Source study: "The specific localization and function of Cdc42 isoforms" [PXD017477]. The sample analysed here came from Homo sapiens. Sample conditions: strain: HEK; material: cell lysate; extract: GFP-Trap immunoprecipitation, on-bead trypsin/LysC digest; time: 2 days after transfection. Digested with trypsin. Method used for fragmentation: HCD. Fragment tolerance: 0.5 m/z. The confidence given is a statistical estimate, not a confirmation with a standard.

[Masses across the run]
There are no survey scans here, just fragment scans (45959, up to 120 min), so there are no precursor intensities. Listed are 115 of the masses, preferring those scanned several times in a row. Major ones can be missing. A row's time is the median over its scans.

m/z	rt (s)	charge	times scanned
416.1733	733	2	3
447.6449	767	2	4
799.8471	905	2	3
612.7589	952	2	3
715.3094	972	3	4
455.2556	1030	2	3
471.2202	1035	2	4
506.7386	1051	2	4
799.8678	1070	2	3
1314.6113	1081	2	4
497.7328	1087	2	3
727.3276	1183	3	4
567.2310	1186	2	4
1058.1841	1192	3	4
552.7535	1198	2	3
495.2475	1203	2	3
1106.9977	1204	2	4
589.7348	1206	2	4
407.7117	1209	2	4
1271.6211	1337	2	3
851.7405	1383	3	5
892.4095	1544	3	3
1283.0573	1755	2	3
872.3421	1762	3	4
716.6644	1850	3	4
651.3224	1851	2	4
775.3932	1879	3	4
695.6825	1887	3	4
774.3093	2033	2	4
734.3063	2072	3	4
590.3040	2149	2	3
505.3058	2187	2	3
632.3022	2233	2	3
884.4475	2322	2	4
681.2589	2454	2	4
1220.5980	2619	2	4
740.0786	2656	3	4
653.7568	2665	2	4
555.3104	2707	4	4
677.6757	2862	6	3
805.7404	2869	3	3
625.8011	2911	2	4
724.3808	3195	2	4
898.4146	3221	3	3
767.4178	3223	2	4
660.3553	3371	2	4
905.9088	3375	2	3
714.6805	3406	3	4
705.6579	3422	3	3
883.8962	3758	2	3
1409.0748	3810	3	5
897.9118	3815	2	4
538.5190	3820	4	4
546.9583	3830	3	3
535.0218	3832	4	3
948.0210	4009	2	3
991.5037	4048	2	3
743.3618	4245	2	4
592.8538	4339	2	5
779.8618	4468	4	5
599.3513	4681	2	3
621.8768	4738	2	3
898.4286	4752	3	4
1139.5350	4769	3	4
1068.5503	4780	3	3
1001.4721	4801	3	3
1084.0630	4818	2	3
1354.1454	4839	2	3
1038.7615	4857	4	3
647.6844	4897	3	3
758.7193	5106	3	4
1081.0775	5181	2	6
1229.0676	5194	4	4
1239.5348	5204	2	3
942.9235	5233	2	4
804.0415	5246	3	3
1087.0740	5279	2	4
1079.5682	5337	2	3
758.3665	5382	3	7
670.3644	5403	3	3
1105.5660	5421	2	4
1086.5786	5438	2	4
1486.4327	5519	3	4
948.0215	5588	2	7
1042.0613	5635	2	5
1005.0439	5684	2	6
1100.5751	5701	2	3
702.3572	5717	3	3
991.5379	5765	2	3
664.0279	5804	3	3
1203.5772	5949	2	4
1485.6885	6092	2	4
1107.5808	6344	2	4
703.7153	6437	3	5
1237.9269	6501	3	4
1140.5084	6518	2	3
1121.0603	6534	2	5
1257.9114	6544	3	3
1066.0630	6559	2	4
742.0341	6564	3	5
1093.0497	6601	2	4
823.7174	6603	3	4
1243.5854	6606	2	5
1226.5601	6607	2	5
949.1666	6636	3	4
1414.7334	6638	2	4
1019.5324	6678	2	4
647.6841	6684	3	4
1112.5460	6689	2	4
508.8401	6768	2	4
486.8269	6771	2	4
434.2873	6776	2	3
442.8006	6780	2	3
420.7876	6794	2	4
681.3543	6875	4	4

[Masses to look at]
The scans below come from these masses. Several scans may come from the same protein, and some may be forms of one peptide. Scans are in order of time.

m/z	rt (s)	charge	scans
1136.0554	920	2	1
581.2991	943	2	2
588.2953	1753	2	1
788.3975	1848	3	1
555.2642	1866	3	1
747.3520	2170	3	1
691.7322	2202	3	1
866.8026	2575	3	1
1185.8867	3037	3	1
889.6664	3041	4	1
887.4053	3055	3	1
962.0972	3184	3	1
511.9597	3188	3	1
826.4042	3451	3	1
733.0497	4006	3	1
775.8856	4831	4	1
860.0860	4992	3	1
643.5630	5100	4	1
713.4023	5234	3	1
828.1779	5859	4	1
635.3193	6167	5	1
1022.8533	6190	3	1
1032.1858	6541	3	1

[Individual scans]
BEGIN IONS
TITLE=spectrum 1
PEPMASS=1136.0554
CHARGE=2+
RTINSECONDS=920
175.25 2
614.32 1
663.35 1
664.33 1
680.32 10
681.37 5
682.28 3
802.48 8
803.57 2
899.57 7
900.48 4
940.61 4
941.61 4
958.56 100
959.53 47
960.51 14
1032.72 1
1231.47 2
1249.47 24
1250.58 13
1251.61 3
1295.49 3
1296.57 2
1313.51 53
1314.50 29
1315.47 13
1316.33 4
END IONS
Peptide matches: no peptide assigned

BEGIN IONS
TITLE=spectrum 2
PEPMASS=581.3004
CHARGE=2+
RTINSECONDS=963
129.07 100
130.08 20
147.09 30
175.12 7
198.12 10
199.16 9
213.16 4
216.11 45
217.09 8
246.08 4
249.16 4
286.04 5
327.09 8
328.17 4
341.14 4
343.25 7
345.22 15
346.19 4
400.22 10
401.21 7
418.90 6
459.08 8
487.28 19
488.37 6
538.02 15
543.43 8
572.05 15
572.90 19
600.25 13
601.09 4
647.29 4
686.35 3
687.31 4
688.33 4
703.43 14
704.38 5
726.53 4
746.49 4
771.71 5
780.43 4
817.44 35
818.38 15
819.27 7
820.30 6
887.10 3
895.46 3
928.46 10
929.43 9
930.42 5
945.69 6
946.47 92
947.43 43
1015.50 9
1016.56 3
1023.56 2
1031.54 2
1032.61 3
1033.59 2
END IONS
Peptide matches:
1. SKENCISGPVK [90%]
Peak labels: 129.07 y(1)-H2O, 147.09 y(1), 198.12 b(2)-H2O, 216.11 b(2), 246.08 y(2), 327.09 b(3)-H2O, 343.25 y(3), 345.22 b(3), 400.22 y(4), 459.08 b(4), 487.28 y(5), 488.37 y(5) M+1, 538.02 y(10)(2+), 572.05 p-H2O(2+), 600.25 y(6), 601.09 y(6) M+1, 647.29 a(6), 686.35 y(7)-NH3, 703.43 y(7), 704.38 y(7) M+1, 817.44 y(8), 818.38 y(8) M+1, 928.46 y(9)-H2O, 946.47 y(9), 947.43 y(9) M+1, 1015.50 b(10), 1016.56 b(10) M+1

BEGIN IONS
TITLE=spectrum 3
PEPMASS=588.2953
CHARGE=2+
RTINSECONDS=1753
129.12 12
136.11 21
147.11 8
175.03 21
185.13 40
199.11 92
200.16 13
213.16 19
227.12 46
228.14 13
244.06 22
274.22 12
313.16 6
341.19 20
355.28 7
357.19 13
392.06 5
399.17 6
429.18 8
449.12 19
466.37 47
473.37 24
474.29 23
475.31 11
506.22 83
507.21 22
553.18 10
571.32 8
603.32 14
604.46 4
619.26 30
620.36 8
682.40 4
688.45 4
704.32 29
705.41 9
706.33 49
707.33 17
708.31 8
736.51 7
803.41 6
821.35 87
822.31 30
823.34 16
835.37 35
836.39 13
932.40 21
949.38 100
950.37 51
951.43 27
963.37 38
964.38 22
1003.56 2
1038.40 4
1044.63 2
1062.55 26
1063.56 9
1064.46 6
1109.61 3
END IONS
Peptide matches:
1. ILQDSLGGNCR [90%]
Peak labels: 175.03 y(1), 199.11 a(2), 227.12 b(2), 355.28 b(3), 392.06 y(3), 449.12 y(4), 466.37 y(9)-H2O(2+), 506.22 y(5), 507.21 y(5) M+1, 619.26 y(6), 620.36 y(6) M+1, 706.33 y(7), 707.33 y(7) M+1, 803.41 y(8)-H2O, 821.35 y(8), 822.31 y(8) M+1, 932.40 y(9)-NH3, 949.38 y(9), 950.37 y(9) M+1, 1062.55 y(10), 1063.56 y(10) M+1

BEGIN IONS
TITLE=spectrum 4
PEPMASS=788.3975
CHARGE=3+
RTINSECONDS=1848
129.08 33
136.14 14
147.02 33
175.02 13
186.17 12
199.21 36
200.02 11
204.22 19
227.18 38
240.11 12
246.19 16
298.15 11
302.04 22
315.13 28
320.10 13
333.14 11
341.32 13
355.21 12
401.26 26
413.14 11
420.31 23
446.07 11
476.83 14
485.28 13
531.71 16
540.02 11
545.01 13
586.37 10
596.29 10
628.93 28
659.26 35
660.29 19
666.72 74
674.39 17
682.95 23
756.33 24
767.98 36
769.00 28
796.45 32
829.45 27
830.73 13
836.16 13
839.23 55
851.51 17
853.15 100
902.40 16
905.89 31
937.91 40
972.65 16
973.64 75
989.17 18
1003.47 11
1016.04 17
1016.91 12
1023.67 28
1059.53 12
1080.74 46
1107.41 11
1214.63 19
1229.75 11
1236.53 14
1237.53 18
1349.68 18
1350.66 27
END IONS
Peptide matches:
1. RAQRPTATYCAVTDGIPAASEGK [90%]
Peak labels: 129.08 a(1) or y(1)-H2O, 136.14 imm(Y), 147.02 y(1), 186.17 y(2)-H2O, 204.22 y(2), 246.19 y(5)(2+), 315.13 y(3)-H2O, 333.14 y(3), 420.31 y(4), 659.26 y(7), 660.29 y(7) M+1, 767.98 b(14)(2+), 796.45 b(15)(2+), 829.45 y(9), 853.15 b(16)(2+), 972.65 b(19)(2+), 1016.04 b(20)(2+), 1080.74 b(21)(2+)

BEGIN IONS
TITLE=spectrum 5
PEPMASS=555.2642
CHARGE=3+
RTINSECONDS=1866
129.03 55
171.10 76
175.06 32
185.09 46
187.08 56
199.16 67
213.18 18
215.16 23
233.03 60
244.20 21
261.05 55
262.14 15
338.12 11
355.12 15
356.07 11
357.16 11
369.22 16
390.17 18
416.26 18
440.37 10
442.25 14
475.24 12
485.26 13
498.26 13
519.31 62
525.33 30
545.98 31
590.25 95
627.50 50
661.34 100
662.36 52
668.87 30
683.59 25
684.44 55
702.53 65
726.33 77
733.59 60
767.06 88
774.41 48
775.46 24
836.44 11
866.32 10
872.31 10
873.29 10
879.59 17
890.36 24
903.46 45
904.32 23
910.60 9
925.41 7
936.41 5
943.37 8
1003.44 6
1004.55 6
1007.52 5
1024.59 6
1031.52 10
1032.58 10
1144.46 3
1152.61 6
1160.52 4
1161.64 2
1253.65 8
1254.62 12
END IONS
Peptide matches:
1. MEENEKELAACQLR [90%]
Peak labels: 175.06 y(1), 233.03 a(2), 261.05 b(2), 390.17 b(3), 416.26 y(3), 519.31 y(4), 590.25 y(5), 661.34 y(6), 662.36 y(6) M+1, 702.53 y(12)(2+), 767.06 y(13)(2+), 774.41 y(7), 775.46 y(7) M+1, 872.31 b(7)-H2O, 873.29 b(7)-NH3, 890.36 b(7), 903.46 y(8), 904.32 y(8) M+1, 1003.44 b(8), 1031.52 y(9), 1160.52 y(10), 1161.64 y(10) M+1

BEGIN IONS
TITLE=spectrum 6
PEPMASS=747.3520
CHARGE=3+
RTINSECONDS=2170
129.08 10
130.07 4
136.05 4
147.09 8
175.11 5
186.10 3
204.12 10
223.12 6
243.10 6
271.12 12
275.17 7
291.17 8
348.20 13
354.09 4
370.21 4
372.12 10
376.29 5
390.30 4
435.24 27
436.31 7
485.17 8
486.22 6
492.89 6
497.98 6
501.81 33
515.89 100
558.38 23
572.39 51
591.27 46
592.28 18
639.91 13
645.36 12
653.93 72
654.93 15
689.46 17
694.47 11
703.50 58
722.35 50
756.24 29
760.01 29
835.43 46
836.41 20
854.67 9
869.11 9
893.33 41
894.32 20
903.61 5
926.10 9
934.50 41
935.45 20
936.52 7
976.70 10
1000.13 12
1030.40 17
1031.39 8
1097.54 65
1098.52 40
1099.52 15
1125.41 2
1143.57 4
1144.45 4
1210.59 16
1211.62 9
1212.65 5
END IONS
Peptide matches:
1. EELELEEVDLYRMNSQDK [90%]
Peak labels: 129.08 y(1)-H2O, 136.05 imm(Y), 147.09 y(1), 354.09 b(3)-H2O, 372.12 b(3) or y(3)-H2O, 390.30 y(3), 591.27 y(5), 592.28 y(5) M+1, 722.35 y(6), 760.01 b(12)(2+), 926.10 b(15)(2+) or y(15)-H2O(2+)

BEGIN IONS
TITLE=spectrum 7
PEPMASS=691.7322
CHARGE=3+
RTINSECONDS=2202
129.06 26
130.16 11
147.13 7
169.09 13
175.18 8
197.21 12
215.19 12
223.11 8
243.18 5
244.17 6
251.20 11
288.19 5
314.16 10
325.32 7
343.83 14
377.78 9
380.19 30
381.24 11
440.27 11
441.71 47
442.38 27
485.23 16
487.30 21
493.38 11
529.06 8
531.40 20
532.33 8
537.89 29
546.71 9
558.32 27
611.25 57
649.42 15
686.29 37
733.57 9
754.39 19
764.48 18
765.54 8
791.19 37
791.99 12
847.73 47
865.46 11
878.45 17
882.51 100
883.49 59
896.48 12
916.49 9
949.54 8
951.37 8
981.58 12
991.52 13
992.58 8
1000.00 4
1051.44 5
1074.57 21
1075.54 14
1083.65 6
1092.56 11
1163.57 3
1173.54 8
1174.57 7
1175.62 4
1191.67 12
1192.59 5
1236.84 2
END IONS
Peptide matches:
1. LEHIDGVNLTVPVKAPSRK [99%]
Peak labels: 129.06 y(1)-H2O, 147.13 y(1), 215.19 a(2), 243.18 b(2), 244.17 y(4)(2+), 343.83 y(6)(2+), 380.19 b(3), 381.24 b(3) M+1, 441.71 y(8)(2+), 487.30 y(4), 493.38 b(4), 537.89 b(10)-H2O(2+), 546.71 b(10)(2+), 558.32 y(5), 611.25 y(17)(3+), 733.57 y(14)(2+), 764.48 b(7), 765.54 b(7) M+1, 791.19 y(15)(2+), 847.73 y(16)(2+), 865.46 y(8)-NH3, 878.45 b(8), 882.51 y(8), 883.49 y(8) M+1, 916.49 y(17)(2+), 981.58 y(9), 991.52 b(9), 992.58 b(9) M+1, 1074.57 b(10)-H2O, 1075.54 b(10)-H2O M+1, 1092.56 b(10), 1173.54 b(11)-H2O, 1191.67 b(11), 1192.59 b(11) M+1

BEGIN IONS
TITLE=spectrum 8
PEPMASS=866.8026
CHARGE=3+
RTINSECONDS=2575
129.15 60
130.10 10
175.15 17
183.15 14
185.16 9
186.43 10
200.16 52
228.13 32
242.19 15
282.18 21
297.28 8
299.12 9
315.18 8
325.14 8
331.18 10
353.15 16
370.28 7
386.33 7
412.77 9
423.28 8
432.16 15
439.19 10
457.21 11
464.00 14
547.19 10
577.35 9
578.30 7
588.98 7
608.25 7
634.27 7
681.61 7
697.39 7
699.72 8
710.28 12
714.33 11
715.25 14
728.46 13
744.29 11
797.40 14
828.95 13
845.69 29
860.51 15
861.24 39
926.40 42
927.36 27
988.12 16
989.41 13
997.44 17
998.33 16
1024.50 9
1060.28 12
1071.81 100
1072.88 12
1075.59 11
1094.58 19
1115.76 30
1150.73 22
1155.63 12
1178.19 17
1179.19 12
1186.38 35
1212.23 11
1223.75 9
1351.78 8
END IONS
Peptide matches:
1. QVAASPAVGQPLQKEPSLHLDTPSK [99%]
Peak labels: 129.15 y(1)-H2O, 200.16 a(2), 228.13 b(2), 282.18 b(3)-NH3, 299.12 b(3), 331.18 y(3), 353.15 b(4)-NH3, 370.28 b(4), 432.16 y(4), 439.19 b(5)-H2O, 457.21 b(5), 547.19 y(5), 608.25 b(7)-NH3, 797.40 y(7), 845.69 y(15)(2+), 989.41 b(11)-NH3, 997.44 y(9), 1071.81 y(20)(2+), 1094.58 y(10), 1150.73 y(22)(2+), 1186.38 y(23)(2+), 1223.75 y(11), 1351.78 y(12)

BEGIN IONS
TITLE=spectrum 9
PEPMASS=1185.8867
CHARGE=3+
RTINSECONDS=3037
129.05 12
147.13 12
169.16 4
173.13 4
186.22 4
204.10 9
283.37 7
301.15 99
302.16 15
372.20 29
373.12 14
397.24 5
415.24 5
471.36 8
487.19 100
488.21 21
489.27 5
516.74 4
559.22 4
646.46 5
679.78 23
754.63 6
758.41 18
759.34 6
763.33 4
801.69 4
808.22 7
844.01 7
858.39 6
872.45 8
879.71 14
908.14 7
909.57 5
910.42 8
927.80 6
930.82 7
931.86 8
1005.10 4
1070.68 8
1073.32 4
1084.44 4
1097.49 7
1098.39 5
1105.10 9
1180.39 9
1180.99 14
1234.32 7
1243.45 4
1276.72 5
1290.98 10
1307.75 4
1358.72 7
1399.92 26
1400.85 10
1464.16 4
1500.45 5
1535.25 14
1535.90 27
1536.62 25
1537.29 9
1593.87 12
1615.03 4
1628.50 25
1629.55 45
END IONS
Peptide matches:
1. SRQDPGTDRTEDSGLAAGPPEAAGENFAPCSVAPGK [90%]
Peak labels: 129.05 y(1)-H2O, 147.13 y(1), 204.10 y(2), 301.15 y(3), 372.20 y(4) or b(3), 415.24 y(9)(2+), 471.36 y(5), 487.19 b(4), 488.21 b(4) M+1, 679.78 b(12)(2+), 758.41 y(8), 759.34 y(8) M+1, 844.01 b(16)(2+), 879.71 b(17)(2+), 908.14 b(18)(2+), 1005.10 b(20)(2+), 1097.49 b(10)-NH3, 1098.39 b(10)-NH3 M+1, 1105.10 b(22)(2+) or y(34)(3+), 1243.45 b(11), 1276.72 y(13), 1290.98 b(26)(2+), 1399.92 b(28)(2+), 1535.25 y(32)(2+), 1628.50 b(33)(2+)

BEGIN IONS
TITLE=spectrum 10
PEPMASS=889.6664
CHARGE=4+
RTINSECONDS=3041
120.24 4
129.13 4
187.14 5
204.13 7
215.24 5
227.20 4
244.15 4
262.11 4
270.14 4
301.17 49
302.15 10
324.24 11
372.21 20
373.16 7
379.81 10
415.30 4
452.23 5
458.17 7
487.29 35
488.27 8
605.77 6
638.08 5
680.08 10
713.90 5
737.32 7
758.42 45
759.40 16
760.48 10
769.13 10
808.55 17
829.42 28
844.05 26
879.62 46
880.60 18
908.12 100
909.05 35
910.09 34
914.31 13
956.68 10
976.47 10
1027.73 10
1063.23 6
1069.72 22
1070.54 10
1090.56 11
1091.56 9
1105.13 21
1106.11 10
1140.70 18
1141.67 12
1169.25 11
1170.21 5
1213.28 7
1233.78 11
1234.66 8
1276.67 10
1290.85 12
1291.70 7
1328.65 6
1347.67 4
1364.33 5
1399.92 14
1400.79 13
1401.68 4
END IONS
The same neutral mass as scan 9, at another charge and at about the same time. Recurring here: scan 9's b(18)(2+), b(26)(2+), b(28)(2+), y(2), y(3), y(8), y(9)(2+) and y(13).
Peptide matches:
1. SRQDPGTDRTEDSGLAAGPPEAAGENFAPCSVAPGK [90%]
Peak labels: 129.13 y(1)-H2O, 204.13 y(2), 244.15 b(2), 301.17 y(3), 372.21 y(4) or b(3), 379.81 y(8)(2+), 415.30 y(9)(2+), 487.29 b(4), 488.27 b(4) M+1, 680.08 b(12)(2+), 758.42 y(8), 759.40 y(8) M+1, 808.55 b(15)(2+), 829.42 y(9), 844.05 b(16)(2+), 879.62 b(17)(2+), 908.12 b(18)(2+), 956.68 b(19)(2+), 976.47 y(10), 1027.73 y(22)(2+), 1069.72 b(21)(2+), 1090.56 y(11), 1091.56 y(11) M+1, 1105.13 b(22)(2+) or y(34)(3+), 1140.70 b(23)(2+), 1169.25 b(24)(2+), 1233.78 b(25)(2+), 1276.67 y(13), 1290.85 b(26)(2+), 1347.67 y(14), 1364.33 b(27)(2+), 1399.92 b(28)(2+)

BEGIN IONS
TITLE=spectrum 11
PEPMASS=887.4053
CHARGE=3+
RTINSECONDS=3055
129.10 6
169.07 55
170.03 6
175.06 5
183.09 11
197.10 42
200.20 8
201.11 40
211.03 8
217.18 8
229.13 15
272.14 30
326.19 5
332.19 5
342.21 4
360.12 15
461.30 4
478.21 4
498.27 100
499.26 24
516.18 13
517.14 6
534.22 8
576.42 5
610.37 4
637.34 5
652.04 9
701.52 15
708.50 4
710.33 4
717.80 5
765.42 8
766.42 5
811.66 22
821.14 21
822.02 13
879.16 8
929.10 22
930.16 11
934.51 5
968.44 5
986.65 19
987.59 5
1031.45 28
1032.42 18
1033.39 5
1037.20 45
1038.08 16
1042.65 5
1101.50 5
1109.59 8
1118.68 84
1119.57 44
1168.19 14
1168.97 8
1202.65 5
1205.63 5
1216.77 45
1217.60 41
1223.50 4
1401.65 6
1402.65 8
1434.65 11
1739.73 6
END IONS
Peptide matches:
1. EVPVYTDSEPRQEVPMCSDPEPR [90%]
Peak labels: 175.06 y(1), 201.11 a(2), 211.03 b(2)-H2O, 229.13 b(2), 272.14 y(2), 326.19 b(3), 498.27 y(4), 499.26 y(4) M+1, 516.18 y(9)(2+), 637.34 b(11)(2+), 652.04 y(17)-H2O(3+), 701.52 b(12)(2+), 811.66 y(21)(3+), 821.14 y(14)(2+), 929.10 y(16)(2+), 934.51 y(8), 986.65 y(17)(2+), 1031.45 y(9), 1032.42 y(9) M+1, 1037.20 y(18)(2+), 1109.59 y(19)-H2O(2+), 1118.68 y(19)(2+), 1168.19 y(20)(2+), 1216.77 y(21)(2+), 1401.65 b(12)

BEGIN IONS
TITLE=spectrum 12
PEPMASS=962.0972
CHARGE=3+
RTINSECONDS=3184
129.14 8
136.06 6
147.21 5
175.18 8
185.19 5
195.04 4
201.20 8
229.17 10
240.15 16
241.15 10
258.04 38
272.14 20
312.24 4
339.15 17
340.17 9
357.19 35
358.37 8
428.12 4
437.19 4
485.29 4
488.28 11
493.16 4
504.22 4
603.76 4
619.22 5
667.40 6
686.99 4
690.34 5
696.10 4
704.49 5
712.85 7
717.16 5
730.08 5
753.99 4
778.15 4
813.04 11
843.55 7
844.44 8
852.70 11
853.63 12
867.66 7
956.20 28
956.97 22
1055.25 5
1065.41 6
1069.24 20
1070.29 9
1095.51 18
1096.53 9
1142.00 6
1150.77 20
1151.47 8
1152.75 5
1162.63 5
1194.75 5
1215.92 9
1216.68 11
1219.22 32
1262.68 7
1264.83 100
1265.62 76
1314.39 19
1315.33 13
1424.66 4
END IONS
Peptide matches:
1. QEVPMYTDSEPRQEVPMYTDSEPR [99%]
Peak labels: 136.06 imm(Y), 175.18 y(1), 201.20 y(3)(2+), 240.15 b(2)-H2O, 258.04 b(2), 272.14 y(2), 339.15 b(3)-H2O, 357.19 b(3), 358.37 b(3) M+1, 437.19 b(4)-NH3, 488.28 y(4), 852.70 y(14)(2+), 956.20 p-H2O(3+), 1069.24 y(18)(2+), 1095.51 y(9), 1096.53 y(9) M+1, 1150.77 y(19)(2+), 1215.92 y(20)(2+), 1264.83 y(21)(2+), 1314.39 y(22)(2+)

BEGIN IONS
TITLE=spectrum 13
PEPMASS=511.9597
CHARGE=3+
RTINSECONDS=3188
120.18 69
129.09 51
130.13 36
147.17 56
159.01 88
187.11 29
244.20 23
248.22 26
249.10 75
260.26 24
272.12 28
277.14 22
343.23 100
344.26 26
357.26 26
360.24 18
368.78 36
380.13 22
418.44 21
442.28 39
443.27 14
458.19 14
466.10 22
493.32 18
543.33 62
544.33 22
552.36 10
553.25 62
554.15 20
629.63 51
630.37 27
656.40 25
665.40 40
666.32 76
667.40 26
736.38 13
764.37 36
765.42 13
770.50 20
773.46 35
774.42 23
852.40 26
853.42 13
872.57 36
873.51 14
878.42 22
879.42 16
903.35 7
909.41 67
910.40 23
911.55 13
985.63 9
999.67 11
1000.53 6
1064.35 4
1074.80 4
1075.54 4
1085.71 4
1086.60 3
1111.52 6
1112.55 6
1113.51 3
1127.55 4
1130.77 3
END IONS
Relative to scan 7, this peptide measures about 539.32 Da lighter. The peaks in common include that scan's b(3), b(4), b(7), b(8) and y(1). Shifted by that mass: that scan's y(8) to 343.23 (y(3) here), y(9) to 442.28 (y(4) here).
Peptide matches:
1. LEHIDGVNLTVPVK [99%]
Peak labels: 129.09 y(1)-H2O, 147.17 y(1), 272.12 y(5)(2+), 343.23 y(3), 380.13 b(3), 442.28 y(4), 443.27 y(4) M+1, 493.32 b(4), 543.33 y(5), 544.33 y(5) M+1, 656.40 y(6), 665.40 b(6), 764.37 b(7), 765.42 b(7) M+1, 770.50 y(7), 878.42 b(8), 879.42 b(8) M+1, 1075.54 b(10)-NH3

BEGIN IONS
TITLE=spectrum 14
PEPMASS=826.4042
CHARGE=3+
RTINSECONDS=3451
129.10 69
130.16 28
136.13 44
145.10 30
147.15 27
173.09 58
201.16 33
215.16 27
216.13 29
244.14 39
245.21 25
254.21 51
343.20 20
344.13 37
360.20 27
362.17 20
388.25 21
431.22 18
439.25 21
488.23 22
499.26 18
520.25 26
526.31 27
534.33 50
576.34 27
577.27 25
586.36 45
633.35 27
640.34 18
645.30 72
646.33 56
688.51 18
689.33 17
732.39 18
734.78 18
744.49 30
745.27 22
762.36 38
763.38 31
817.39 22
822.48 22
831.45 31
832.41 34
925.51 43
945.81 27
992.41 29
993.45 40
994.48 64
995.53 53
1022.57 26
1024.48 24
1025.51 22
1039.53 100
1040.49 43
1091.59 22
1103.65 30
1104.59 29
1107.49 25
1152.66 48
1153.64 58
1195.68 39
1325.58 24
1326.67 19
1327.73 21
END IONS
Peptide matches:
1. ATVECVKDQFGFINYEVGDSKK [90%]
Peak labels: 129.10 y(1)-H2O, 136.13 imm(Y), 145.10 a(2), 147.15 y(1), 173.09 b(2), 244.14 a(3), 254.21 b(3)-H2O, 362.17 y(3), 520.25 y(9)(2+), 534.33 y(5), 633.35 y(6), 762.36 y(7), 925.51 y(8), 1022.57 y(9)-NH3, 1039.53 y(9), 1040.49 y(9) M+1, 1103.65 y(19)(2+), 1152.66 y(10), 1325.58 b(12), 1326.67 b(12) M+1

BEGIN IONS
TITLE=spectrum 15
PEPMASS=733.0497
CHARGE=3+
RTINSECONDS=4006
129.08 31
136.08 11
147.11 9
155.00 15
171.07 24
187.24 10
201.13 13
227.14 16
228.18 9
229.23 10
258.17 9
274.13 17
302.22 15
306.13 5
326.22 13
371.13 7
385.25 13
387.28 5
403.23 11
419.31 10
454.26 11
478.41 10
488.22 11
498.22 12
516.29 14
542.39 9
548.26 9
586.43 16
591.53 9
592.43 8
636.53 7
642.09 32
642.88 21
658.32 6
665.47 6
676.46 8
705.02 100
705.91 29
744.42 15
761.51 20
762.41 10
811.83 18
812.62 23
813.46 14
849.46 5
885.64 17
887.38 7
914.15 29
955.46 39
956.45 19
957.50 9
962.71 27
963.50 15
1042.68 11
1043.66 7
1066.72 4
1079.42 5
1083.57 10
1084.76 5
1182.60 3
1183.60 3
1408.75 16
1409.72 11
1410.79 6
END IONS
Peptide matches:
1. LGCPGFTLPEVKPNPVEGGASK [90%]
Peak labels: 129.08 y(1)-H2O, 147.11 y(1), 171.07 b(2), 274.13 b(3), 371.13 b(4), 419.31 y(5), 478.41 y(10)(2+), 542.39 y(11)(2+), 548.26 y(6), 642.09 y(19)(3+), 658.32 b(7)-H2O, 705.02 y(14)(2+), 744.42 y(8), 761.51 y(15)(2+), 811.83 y(16)(2+), 885.64 y(17)(2+), 914.15 y(18)(2+), 955.46 y(10), 956.45 y(10) M+1, 962.71 y(19)(2+), 1042.68 y(21)(2+), 1083.57 y(11), 1084.76 y(11) M+1, 1182.60 y(12), 1183.60 y(12) M+1, 1408.75 y(14), 1409.72 y(14) M+1

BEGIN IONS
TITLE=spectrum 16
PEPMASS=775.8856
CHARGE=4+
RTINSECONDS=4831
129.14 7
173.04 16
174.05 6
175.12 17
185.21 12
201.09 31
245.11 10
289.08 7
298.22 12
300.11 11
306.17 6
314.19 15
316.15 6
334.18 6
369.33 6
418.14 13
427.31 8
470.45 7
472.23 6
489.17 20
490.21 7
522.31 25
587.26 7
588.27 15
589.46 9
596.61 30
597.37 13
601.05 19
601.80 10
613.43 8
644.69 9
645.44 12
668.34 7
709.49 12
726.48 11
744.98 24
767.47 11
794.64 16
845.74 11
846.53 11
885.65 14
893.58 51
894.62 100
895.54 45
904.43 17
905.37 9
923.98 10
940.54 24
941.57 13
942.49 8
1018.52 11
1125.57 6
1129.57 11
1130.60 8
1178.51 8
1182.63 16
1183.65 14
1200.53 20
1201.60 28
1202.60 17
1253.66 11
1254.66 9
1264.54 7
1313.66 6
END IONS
Peptide matches:
1. [+42.0106]-MDEAVGDLKQALPCVAESPTVHVEVHQR [90%]
Peak labels: 175.12 y(1), 245.11 b(4)(2+), 289.08 b(2), 418.14 b(3), 489.17 b(4), 490.21 b(4) M+1, 522.31 y(4)-NH3, 588.27 b(5), 601.05 b(11)(2+), 668.34 y(5), 709.49 y(12)(2+), 744.98 y(13)(2+), 767.47 y(6), 794.64 y(14)(2+), 845.74 y(15)(2+), 885.65 y(16)-H2O(2+), 894.62 y(16)(2+), 904.43 y(7), 905.37 y(7) M+1, 1129.57 b(10), 1130.60 b(10) M+1, 1182.63 b(11)-H2O, 1200.53 b(11), 1201.60 y(10), 1202.60 y(10) M+1, 1313.66 b(12)

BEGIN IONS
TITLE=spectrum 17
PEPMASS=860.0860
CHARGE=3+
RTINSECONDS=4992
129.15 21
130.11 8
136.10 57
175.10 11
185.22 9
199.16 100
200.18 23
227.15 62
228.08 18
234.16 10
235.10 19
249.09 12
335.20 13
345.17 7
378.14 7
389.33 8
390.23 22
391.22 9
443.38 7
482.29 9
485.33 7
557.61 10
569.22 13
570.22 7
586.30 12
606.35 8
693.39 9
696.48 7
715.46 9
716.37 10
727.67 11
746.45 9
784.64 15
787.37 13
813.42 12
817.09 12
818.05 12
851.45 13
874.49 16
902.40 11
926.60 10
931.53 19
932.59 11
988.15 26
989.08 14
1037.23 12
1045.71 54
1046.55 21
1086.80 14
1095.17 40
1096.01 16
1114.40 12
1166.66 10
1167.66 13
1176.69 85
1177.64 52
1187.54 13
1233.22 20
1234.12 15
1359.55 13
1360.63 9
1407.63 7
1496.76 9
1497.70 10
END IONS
Peptide matches:
1. ILYVDLDLHHGDGVEDAFSFTSK [99%]
Peak labels: 129.15 y(1)-H2O, 136.10 imm(Y), 199.16 a(2), 227.15 b(2), 234.16 y(2), 335.20 y(3), 390.23 b(3), 482.29 y(4), 569.22 y(5), 586.30 b(5)-H2O, 696.48 b(12)(2+), 716.37 y(6), 787.37 y(7), 902.40 y(8), 931.53 y(17)(2+), 988.15 y(18)(2+), 1045.71 y(19)(2+), 1095.17 y(20)(2+), 1167.66 y(21)-H2O(2+), 1176.69 y(21)(2+), 1187.54 y(11), 1233.22 y(22)(2+), 1359.55 y(13), 1360.63 y(13) M+1, 1496.76 y(14), 1497.70 y(14) M+1

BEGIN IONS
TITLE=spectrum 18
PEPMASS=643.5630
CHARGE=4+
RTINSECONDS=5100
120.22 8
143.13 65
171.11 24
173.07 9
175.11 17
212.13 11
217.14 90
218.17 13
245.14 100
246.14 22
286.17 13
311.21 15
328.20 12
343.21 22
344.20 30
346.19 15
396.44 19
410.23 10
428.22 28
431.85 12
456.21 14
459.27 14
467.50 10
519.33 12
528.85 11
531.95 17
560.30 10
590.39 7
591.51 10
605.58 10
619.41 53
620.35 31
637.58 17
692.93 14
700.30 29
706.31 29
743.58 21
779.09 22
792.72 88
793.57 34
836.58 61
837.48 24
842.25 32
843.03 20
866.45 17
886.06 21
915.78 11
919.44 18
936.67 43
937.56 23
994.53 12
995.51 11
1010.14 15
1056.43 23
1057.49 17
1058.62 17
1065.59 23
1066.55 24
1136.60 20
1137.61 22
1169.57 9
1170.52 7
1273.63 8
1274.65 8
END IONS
Peptide matches:
1. GLDGIPFTVDATSQIHCIEDFHR [90%]
Peak labels: 120.22 imm(F), 143.13 a(2), 171.11 b(2), 175.11 y(1), 286.17 b(3), 343.21 b(4), 428.22 a(5), 456.21 b(5), 459.27 y(3), 528.85 y(8)(2+), 692.93 y(11)(2+) or b(14)-H2O(2+), 700.30 b(7), 706.31 y(18)(3+), 743.58 y(12)(2+), 779.09 y(13)(2+), 836.58 y(14)(2+), 886.06 y(15)(2+), 919.44 y(7), 936.67 y(16)(2+), 1010.14 y(17)(2+), 1056.43 y(8), 1057.49 y(8) M+1, 1169.57 y(9), 1170.52 y(9) M+1, 1274.65 b(13)

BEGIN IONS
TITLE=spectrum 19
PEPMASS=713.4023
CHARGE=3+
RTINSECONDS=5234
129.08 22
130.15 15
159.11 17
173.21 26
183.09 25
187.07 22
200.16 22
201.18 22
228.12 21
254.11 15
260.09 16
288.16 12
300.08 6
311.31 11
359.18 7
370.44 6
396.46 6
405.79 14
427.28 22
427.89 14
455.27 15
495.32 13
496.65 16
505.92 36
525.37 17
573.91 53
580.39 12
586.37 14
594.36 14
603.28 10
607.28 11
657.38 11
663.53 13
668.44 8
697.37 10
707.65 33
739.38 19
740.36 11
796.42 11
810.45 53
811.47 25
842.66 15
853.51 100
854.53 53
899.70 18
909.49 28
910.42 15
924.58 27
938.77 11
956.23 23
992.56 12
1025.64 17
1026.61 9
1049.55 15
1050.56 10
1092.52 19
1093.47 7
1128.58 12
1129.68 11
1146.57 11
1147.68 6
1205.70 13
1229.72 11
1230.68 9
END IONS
Peptide matches:
1. [+42.0106]-ASEKPLAAVTCTAPVNIAVIK [90%]
Peak labels: 129.08 y(1)-H2O, 183.09 b(2)-H2O, 201.18 b(2), 260.09 y(2), 359.18 y(3), 370.44 b(7)(2+), 405.79 b(8)(2+), 427.28 y(8)(2+), 455.27 b(9)(2+), 505.92 b(10)(2+), 525.37 y(5)-H2O, 657.38 y(6), 668.44 b(6), 707.65 p-H2O(3+), 739.38 b(7), 740.36 b(7) M+1, 810.45 b(8), 811.47 b(8) M+1, 853.51 y(8), 854.53 y(8) M+1, 909.49 b(9), 910.42 b(9) M+1, 924.58 y(9), 992.56 b(10)-H2O, 1025.64 y(10), 1026.61 y(10) M+1, 1128.58 y(11), 1229.72 y(12), 1230.68 y(12) M+1

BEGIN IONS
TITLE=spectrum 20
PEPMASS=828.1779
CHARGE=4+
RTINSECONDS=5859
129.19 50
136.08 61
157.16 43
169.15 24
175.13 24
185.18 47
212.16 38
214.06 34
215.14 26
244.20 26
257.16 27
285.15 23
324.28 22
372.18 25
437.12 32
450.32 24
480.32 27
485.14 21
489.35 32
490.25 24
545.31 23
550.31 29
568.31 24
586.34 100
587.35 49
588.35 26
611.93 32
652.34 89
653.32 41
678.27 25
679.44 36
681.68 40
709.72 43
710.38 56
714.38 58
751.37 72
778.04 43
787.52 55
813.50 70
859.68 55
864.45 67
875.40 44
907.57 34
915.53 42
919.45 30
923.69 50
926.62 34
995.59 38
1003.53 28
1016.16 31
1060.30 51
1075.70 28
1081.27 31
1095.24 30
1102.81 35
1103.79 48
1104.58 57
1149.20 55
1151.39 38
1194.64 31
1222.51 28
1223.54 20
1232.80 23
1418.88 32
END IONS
Peptide matches:
1. WHLLQQQGLSGSQQGLEPVFEACLDQLRK with an M+1 precursor [90%]
Peak labels: 129.19 y(1)-H2O, 285.15 y(2)-H2O, 324.28 b(2), 437.12 b(3), 550.31 b(4), 611.93 y(10)(2+), 678.27 b(5), 859.68 y(15)(2+), 875.40 y(7), 923.69 y(16)(2+), 1075.70 y(9), 1102.81 y(20)(2+), 1104.58 b(9), 1222.51 y(10), 1223.54 y(10) M+1, 1418.88 y(12)

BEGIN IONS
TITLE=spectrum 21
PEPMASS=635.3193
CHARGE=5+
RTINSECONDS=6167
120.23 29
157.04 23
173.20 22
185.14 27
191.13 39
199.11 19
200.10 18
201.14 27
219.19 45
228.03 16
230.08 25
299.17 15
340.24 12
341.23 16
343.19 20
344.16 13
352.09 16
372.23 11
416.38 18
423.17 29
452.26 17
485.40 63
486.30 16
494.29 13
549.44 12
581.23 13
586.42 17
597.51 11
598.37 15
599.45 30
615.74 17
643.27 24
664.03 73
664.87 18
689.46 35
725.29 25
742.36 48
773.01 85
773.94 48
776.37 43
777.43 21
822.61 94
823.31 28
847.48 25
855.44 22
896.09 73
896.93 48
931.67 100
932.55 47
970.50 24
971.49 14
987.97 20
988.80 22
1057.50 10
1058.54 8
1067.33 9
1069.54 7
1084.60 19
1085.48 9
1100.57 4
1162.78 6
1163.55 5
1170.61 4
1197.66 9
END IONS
Peptide matches:
1. QNRDEVLDNLLAFVCDIRPEIHENYR with an M+1 precursor [90%]
Peak labels: 120.23 imm(F), 157.04 y(1)-H2O, 416.38 y(6)(2+), 452.26 y(3), 581.23 y(4), 599.45 b(10)(2+), 643.27 b(5), 664.03 y(10)(2+), 725.29 b(6)-NH3, 742.36 b(6), 773.01 y(12)(2+) or y(19)(3+), 822.61 y(13)(2+), 855.44 b(7), 896.09 y(14)(2+), 931.67 y(15)(2+), 970.50 b(8), 971.49 b(8) M+1, 987.97 y(16)(2+), 1057.50 y(8), 1058.54 y(8) M+1, 1084.60 b(9), 1085.48 b(9) M+1, 1197.66 b(10)

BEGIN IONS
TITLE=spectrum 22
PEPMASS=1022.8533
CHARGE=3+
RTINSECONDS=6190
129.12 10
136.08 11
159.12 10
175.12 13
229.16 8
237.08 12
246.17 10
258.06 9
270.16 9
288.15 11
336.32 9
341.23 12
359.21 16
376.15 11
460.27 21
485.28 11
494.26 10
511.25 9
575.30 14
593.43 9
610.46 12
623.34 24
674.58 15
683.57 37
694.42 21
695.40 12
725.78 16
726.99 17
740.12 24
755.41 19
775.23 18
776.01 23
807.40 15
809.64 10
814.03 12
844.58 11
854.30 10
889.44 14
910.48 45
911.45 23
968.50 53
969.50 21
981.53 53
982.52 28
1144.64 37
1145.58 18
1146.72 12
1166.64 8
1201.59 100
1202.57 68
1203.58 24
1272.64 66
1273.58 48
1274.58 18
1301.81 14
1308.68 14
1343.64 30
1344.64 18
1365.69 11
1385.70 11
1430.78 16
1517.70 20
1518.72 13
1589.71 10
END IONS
Peptide matches:
1. VHVASVNNFPTAAGLASSAAGYACLAYTLAR [90%]
Peak labels: 136.08 imm(Y), 175.12 y(1), 229.16 y(2)-NH3, 237.08 b(2), 246.17 y(2), 336.32 b(3), 341.23 y(3)-H2O, 359.21 y(3), 460.27 y(4), 494.26 b(5), 575.30 b(6)-H2O, 593.43 b(6), 623.34 y(5), 683.57 b(14)(2+), 694.42 y(6), 695.40 y(6) M+1, 740.12 b(15)(2+), 807.40 y(7), 889.44 b(19)-NH3(2+) or b(19)-H2O(2+), 910.48 y(8), 911.45 y(8) M+1, 968.50 b(9), 969.50 b(9) M+1, 981.53 y(9), 982.52 y(9) M+1, 1144.64 y(10), 1145.58 y(10) M+1, 1166.64 b(11), 1201.59 y(11), 1202.57 y(11) M+1, 1272.64 y(12), 1273.58 y(12) M+1, 1308.68 b(13), 1343.64 y(13), 1344.64 y(13) M+1, 1365.69 b(14), 1430.78 y(14), 1517.70 y(15), 1518.72 y(15) M+1

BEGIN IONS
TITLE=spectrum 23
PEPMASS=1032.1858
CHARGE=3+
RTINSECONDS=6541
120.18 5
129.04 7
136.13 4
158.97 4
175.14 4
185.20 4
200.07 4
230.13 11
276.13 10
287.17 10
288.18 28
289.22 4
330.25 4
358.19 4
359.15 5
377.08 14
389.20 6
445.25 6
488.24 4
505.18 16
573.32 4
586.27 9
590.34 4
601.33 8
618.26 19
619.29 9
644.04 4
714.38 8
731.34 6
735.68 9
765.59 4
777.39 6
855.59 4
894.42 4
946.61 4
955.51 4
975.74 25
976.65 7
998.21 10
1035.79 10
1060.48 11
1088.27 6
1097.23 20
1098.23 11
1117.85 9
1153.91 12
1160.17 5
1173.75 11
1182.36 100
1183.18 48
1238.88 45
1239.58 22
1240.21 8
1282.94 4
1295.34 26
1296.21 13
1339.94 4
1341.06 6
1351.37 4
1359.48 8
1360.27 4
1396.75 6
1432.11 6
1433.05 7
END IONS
Peptide matches:
1. NDFQLIGIQDGYLSLLQDSGEVREDLR with an M+1 precursor [70%]
2. NDFQLIGIQ[Deamidated]DGYLSLLQDSGEVREDLR [15%]
3. NDFQLIGIQDGYLSLLQ[Deamidated]DSGEVREDLR [5%]
Peak labels under the best match: 120.18 imm(F), 136.13 imm(Y), 175.14 y(1), 230.13 b(2), 288.18 y(2), 359.15 b(3)-H2O, 377.08 b(3), 488.24 b(4)-NH3, 505.18 b(4), 590.34 a(5), 601.33 b(5)-NH3 or b(11)(2+), 618.26 b(5), 619.29 b(5) M+1, 714.38 b(6)-NH3, 731.34 b(6), 765.59 y(13)(2+), 975.74 y(17)(2+), 1060.48 y(9), 1097.23 y(19)(2+), 1153.91 b(21)(2+) or y(20)(2+), 1182.36 y(21)(2+), 1238.88 y(22)(2+), 1295.34 y(23)(2+), 1359.48 y(24)(2+)

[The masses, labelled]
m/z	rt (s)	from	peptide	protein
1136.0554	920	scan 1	unlabelled	-
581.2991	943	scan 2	SKENCISGPVK	AURKA
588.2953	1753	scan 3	ILQDSLGGNCR	KIF5B (or a close relative)
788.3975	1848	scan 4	RAQRPTATYCAVTDGIPAASEGK	RPUSD3
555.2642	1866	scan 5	MEENEKELAACQLR	KIF5B
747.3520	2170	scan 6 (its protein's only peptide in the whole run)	EELELEEVDLYRMNSQDK	PDZRN3 (rests on one peptide)
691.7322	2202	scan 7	LEHIDGVNLTVPVKAPSRK	RPUSD3
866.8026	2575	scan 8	QVAASPAVGQPLQKEPSLHLDTPSK	TOPBP1
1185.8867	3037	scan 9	SRQDPGTDRTEDSGLAAGPPEAAGENFAPCSVAPGK	FLYWCH2
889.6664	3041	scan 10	SRQDPGTDRTEDSGLAAGPPEAAGENFAPCSVAPGK	FLYWCH2
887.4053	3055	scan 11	EVPVYTDSEPRQEVPMCSDPEPR	FAM120B
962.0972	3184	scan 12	QEVPMYTDSEPRQEVPMYTDSEPR	FAM120B
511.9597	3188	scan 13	LEHIDGVNLTVPVK	RPUSD3
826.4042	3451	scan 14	ATVECVKDQFGFINYEVGDSKK	CSDE1
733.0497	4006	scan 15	LGCPGFTLPEVKPNPVEGGASK	GCLC
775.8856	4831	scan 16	[+42.0106]-MDEAVGDLKQALPCVAESPTVHVEVHQR	TRIP13
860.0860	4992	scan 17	ILYVDLDLHHGDGVEDAFSFTSK	HDAC8
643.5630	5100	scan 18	GLDGIPFTVDATSQIHCIEDFHR	TRIP6
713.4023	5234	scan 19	[+42.0106]-ASEKPLAAVTCTAPVNIAVIK	MVD
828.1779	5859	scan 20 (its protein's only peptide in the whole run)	WHLLQQQGLSGSQQGLEPVFEACLDQLRK with an M+1 precursor	KRT78 (or a close relative), a contaminant (rests on one peptide)
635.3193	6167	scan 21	QNRDEVLDNLLAFVCDIRPEIHENYR with an M+1 precursor	ATP6V1G1
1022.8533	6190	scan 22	VHVASVNNFPTAAGLASSAAGYACLAYTLAR	MVD
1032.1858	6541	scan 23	NDFQLIGIQDGYLSLLQDSGEVREDLR with an M+1 precursor (modification uncertain)	EIF5A

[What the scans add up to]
- Scans 3 and 5: 2 peptides of Kinesin-1 heavy chain (KIF5B, P33176). These scans cover residues 285-295 and 622-635 of its 963 residues. 1 of the peptides could also come from a close relative.
- Scans 4, 7 and 13: 3 peptides of Mitochondrial mRNA pseudouridine synthase RPUSD3 (RPUSD3, Q6P087). These scans cover residues 163-185 and 192-210 of its 351 residues.
- Scans 11 and 12: 2 peptides of Constitutive coactivator of peroxisome proliferator-activated receptor gamma (FAM120B, Q96EK7). These scans cover residues 364-386 and 423-446 of its 910 residues.
- Scans 19 and 22: 2 peptides of Diphosphomevalonate decarboxylase (MVD, P53602). These scans cover residues 2-22 and 110-140 of its 400 residues.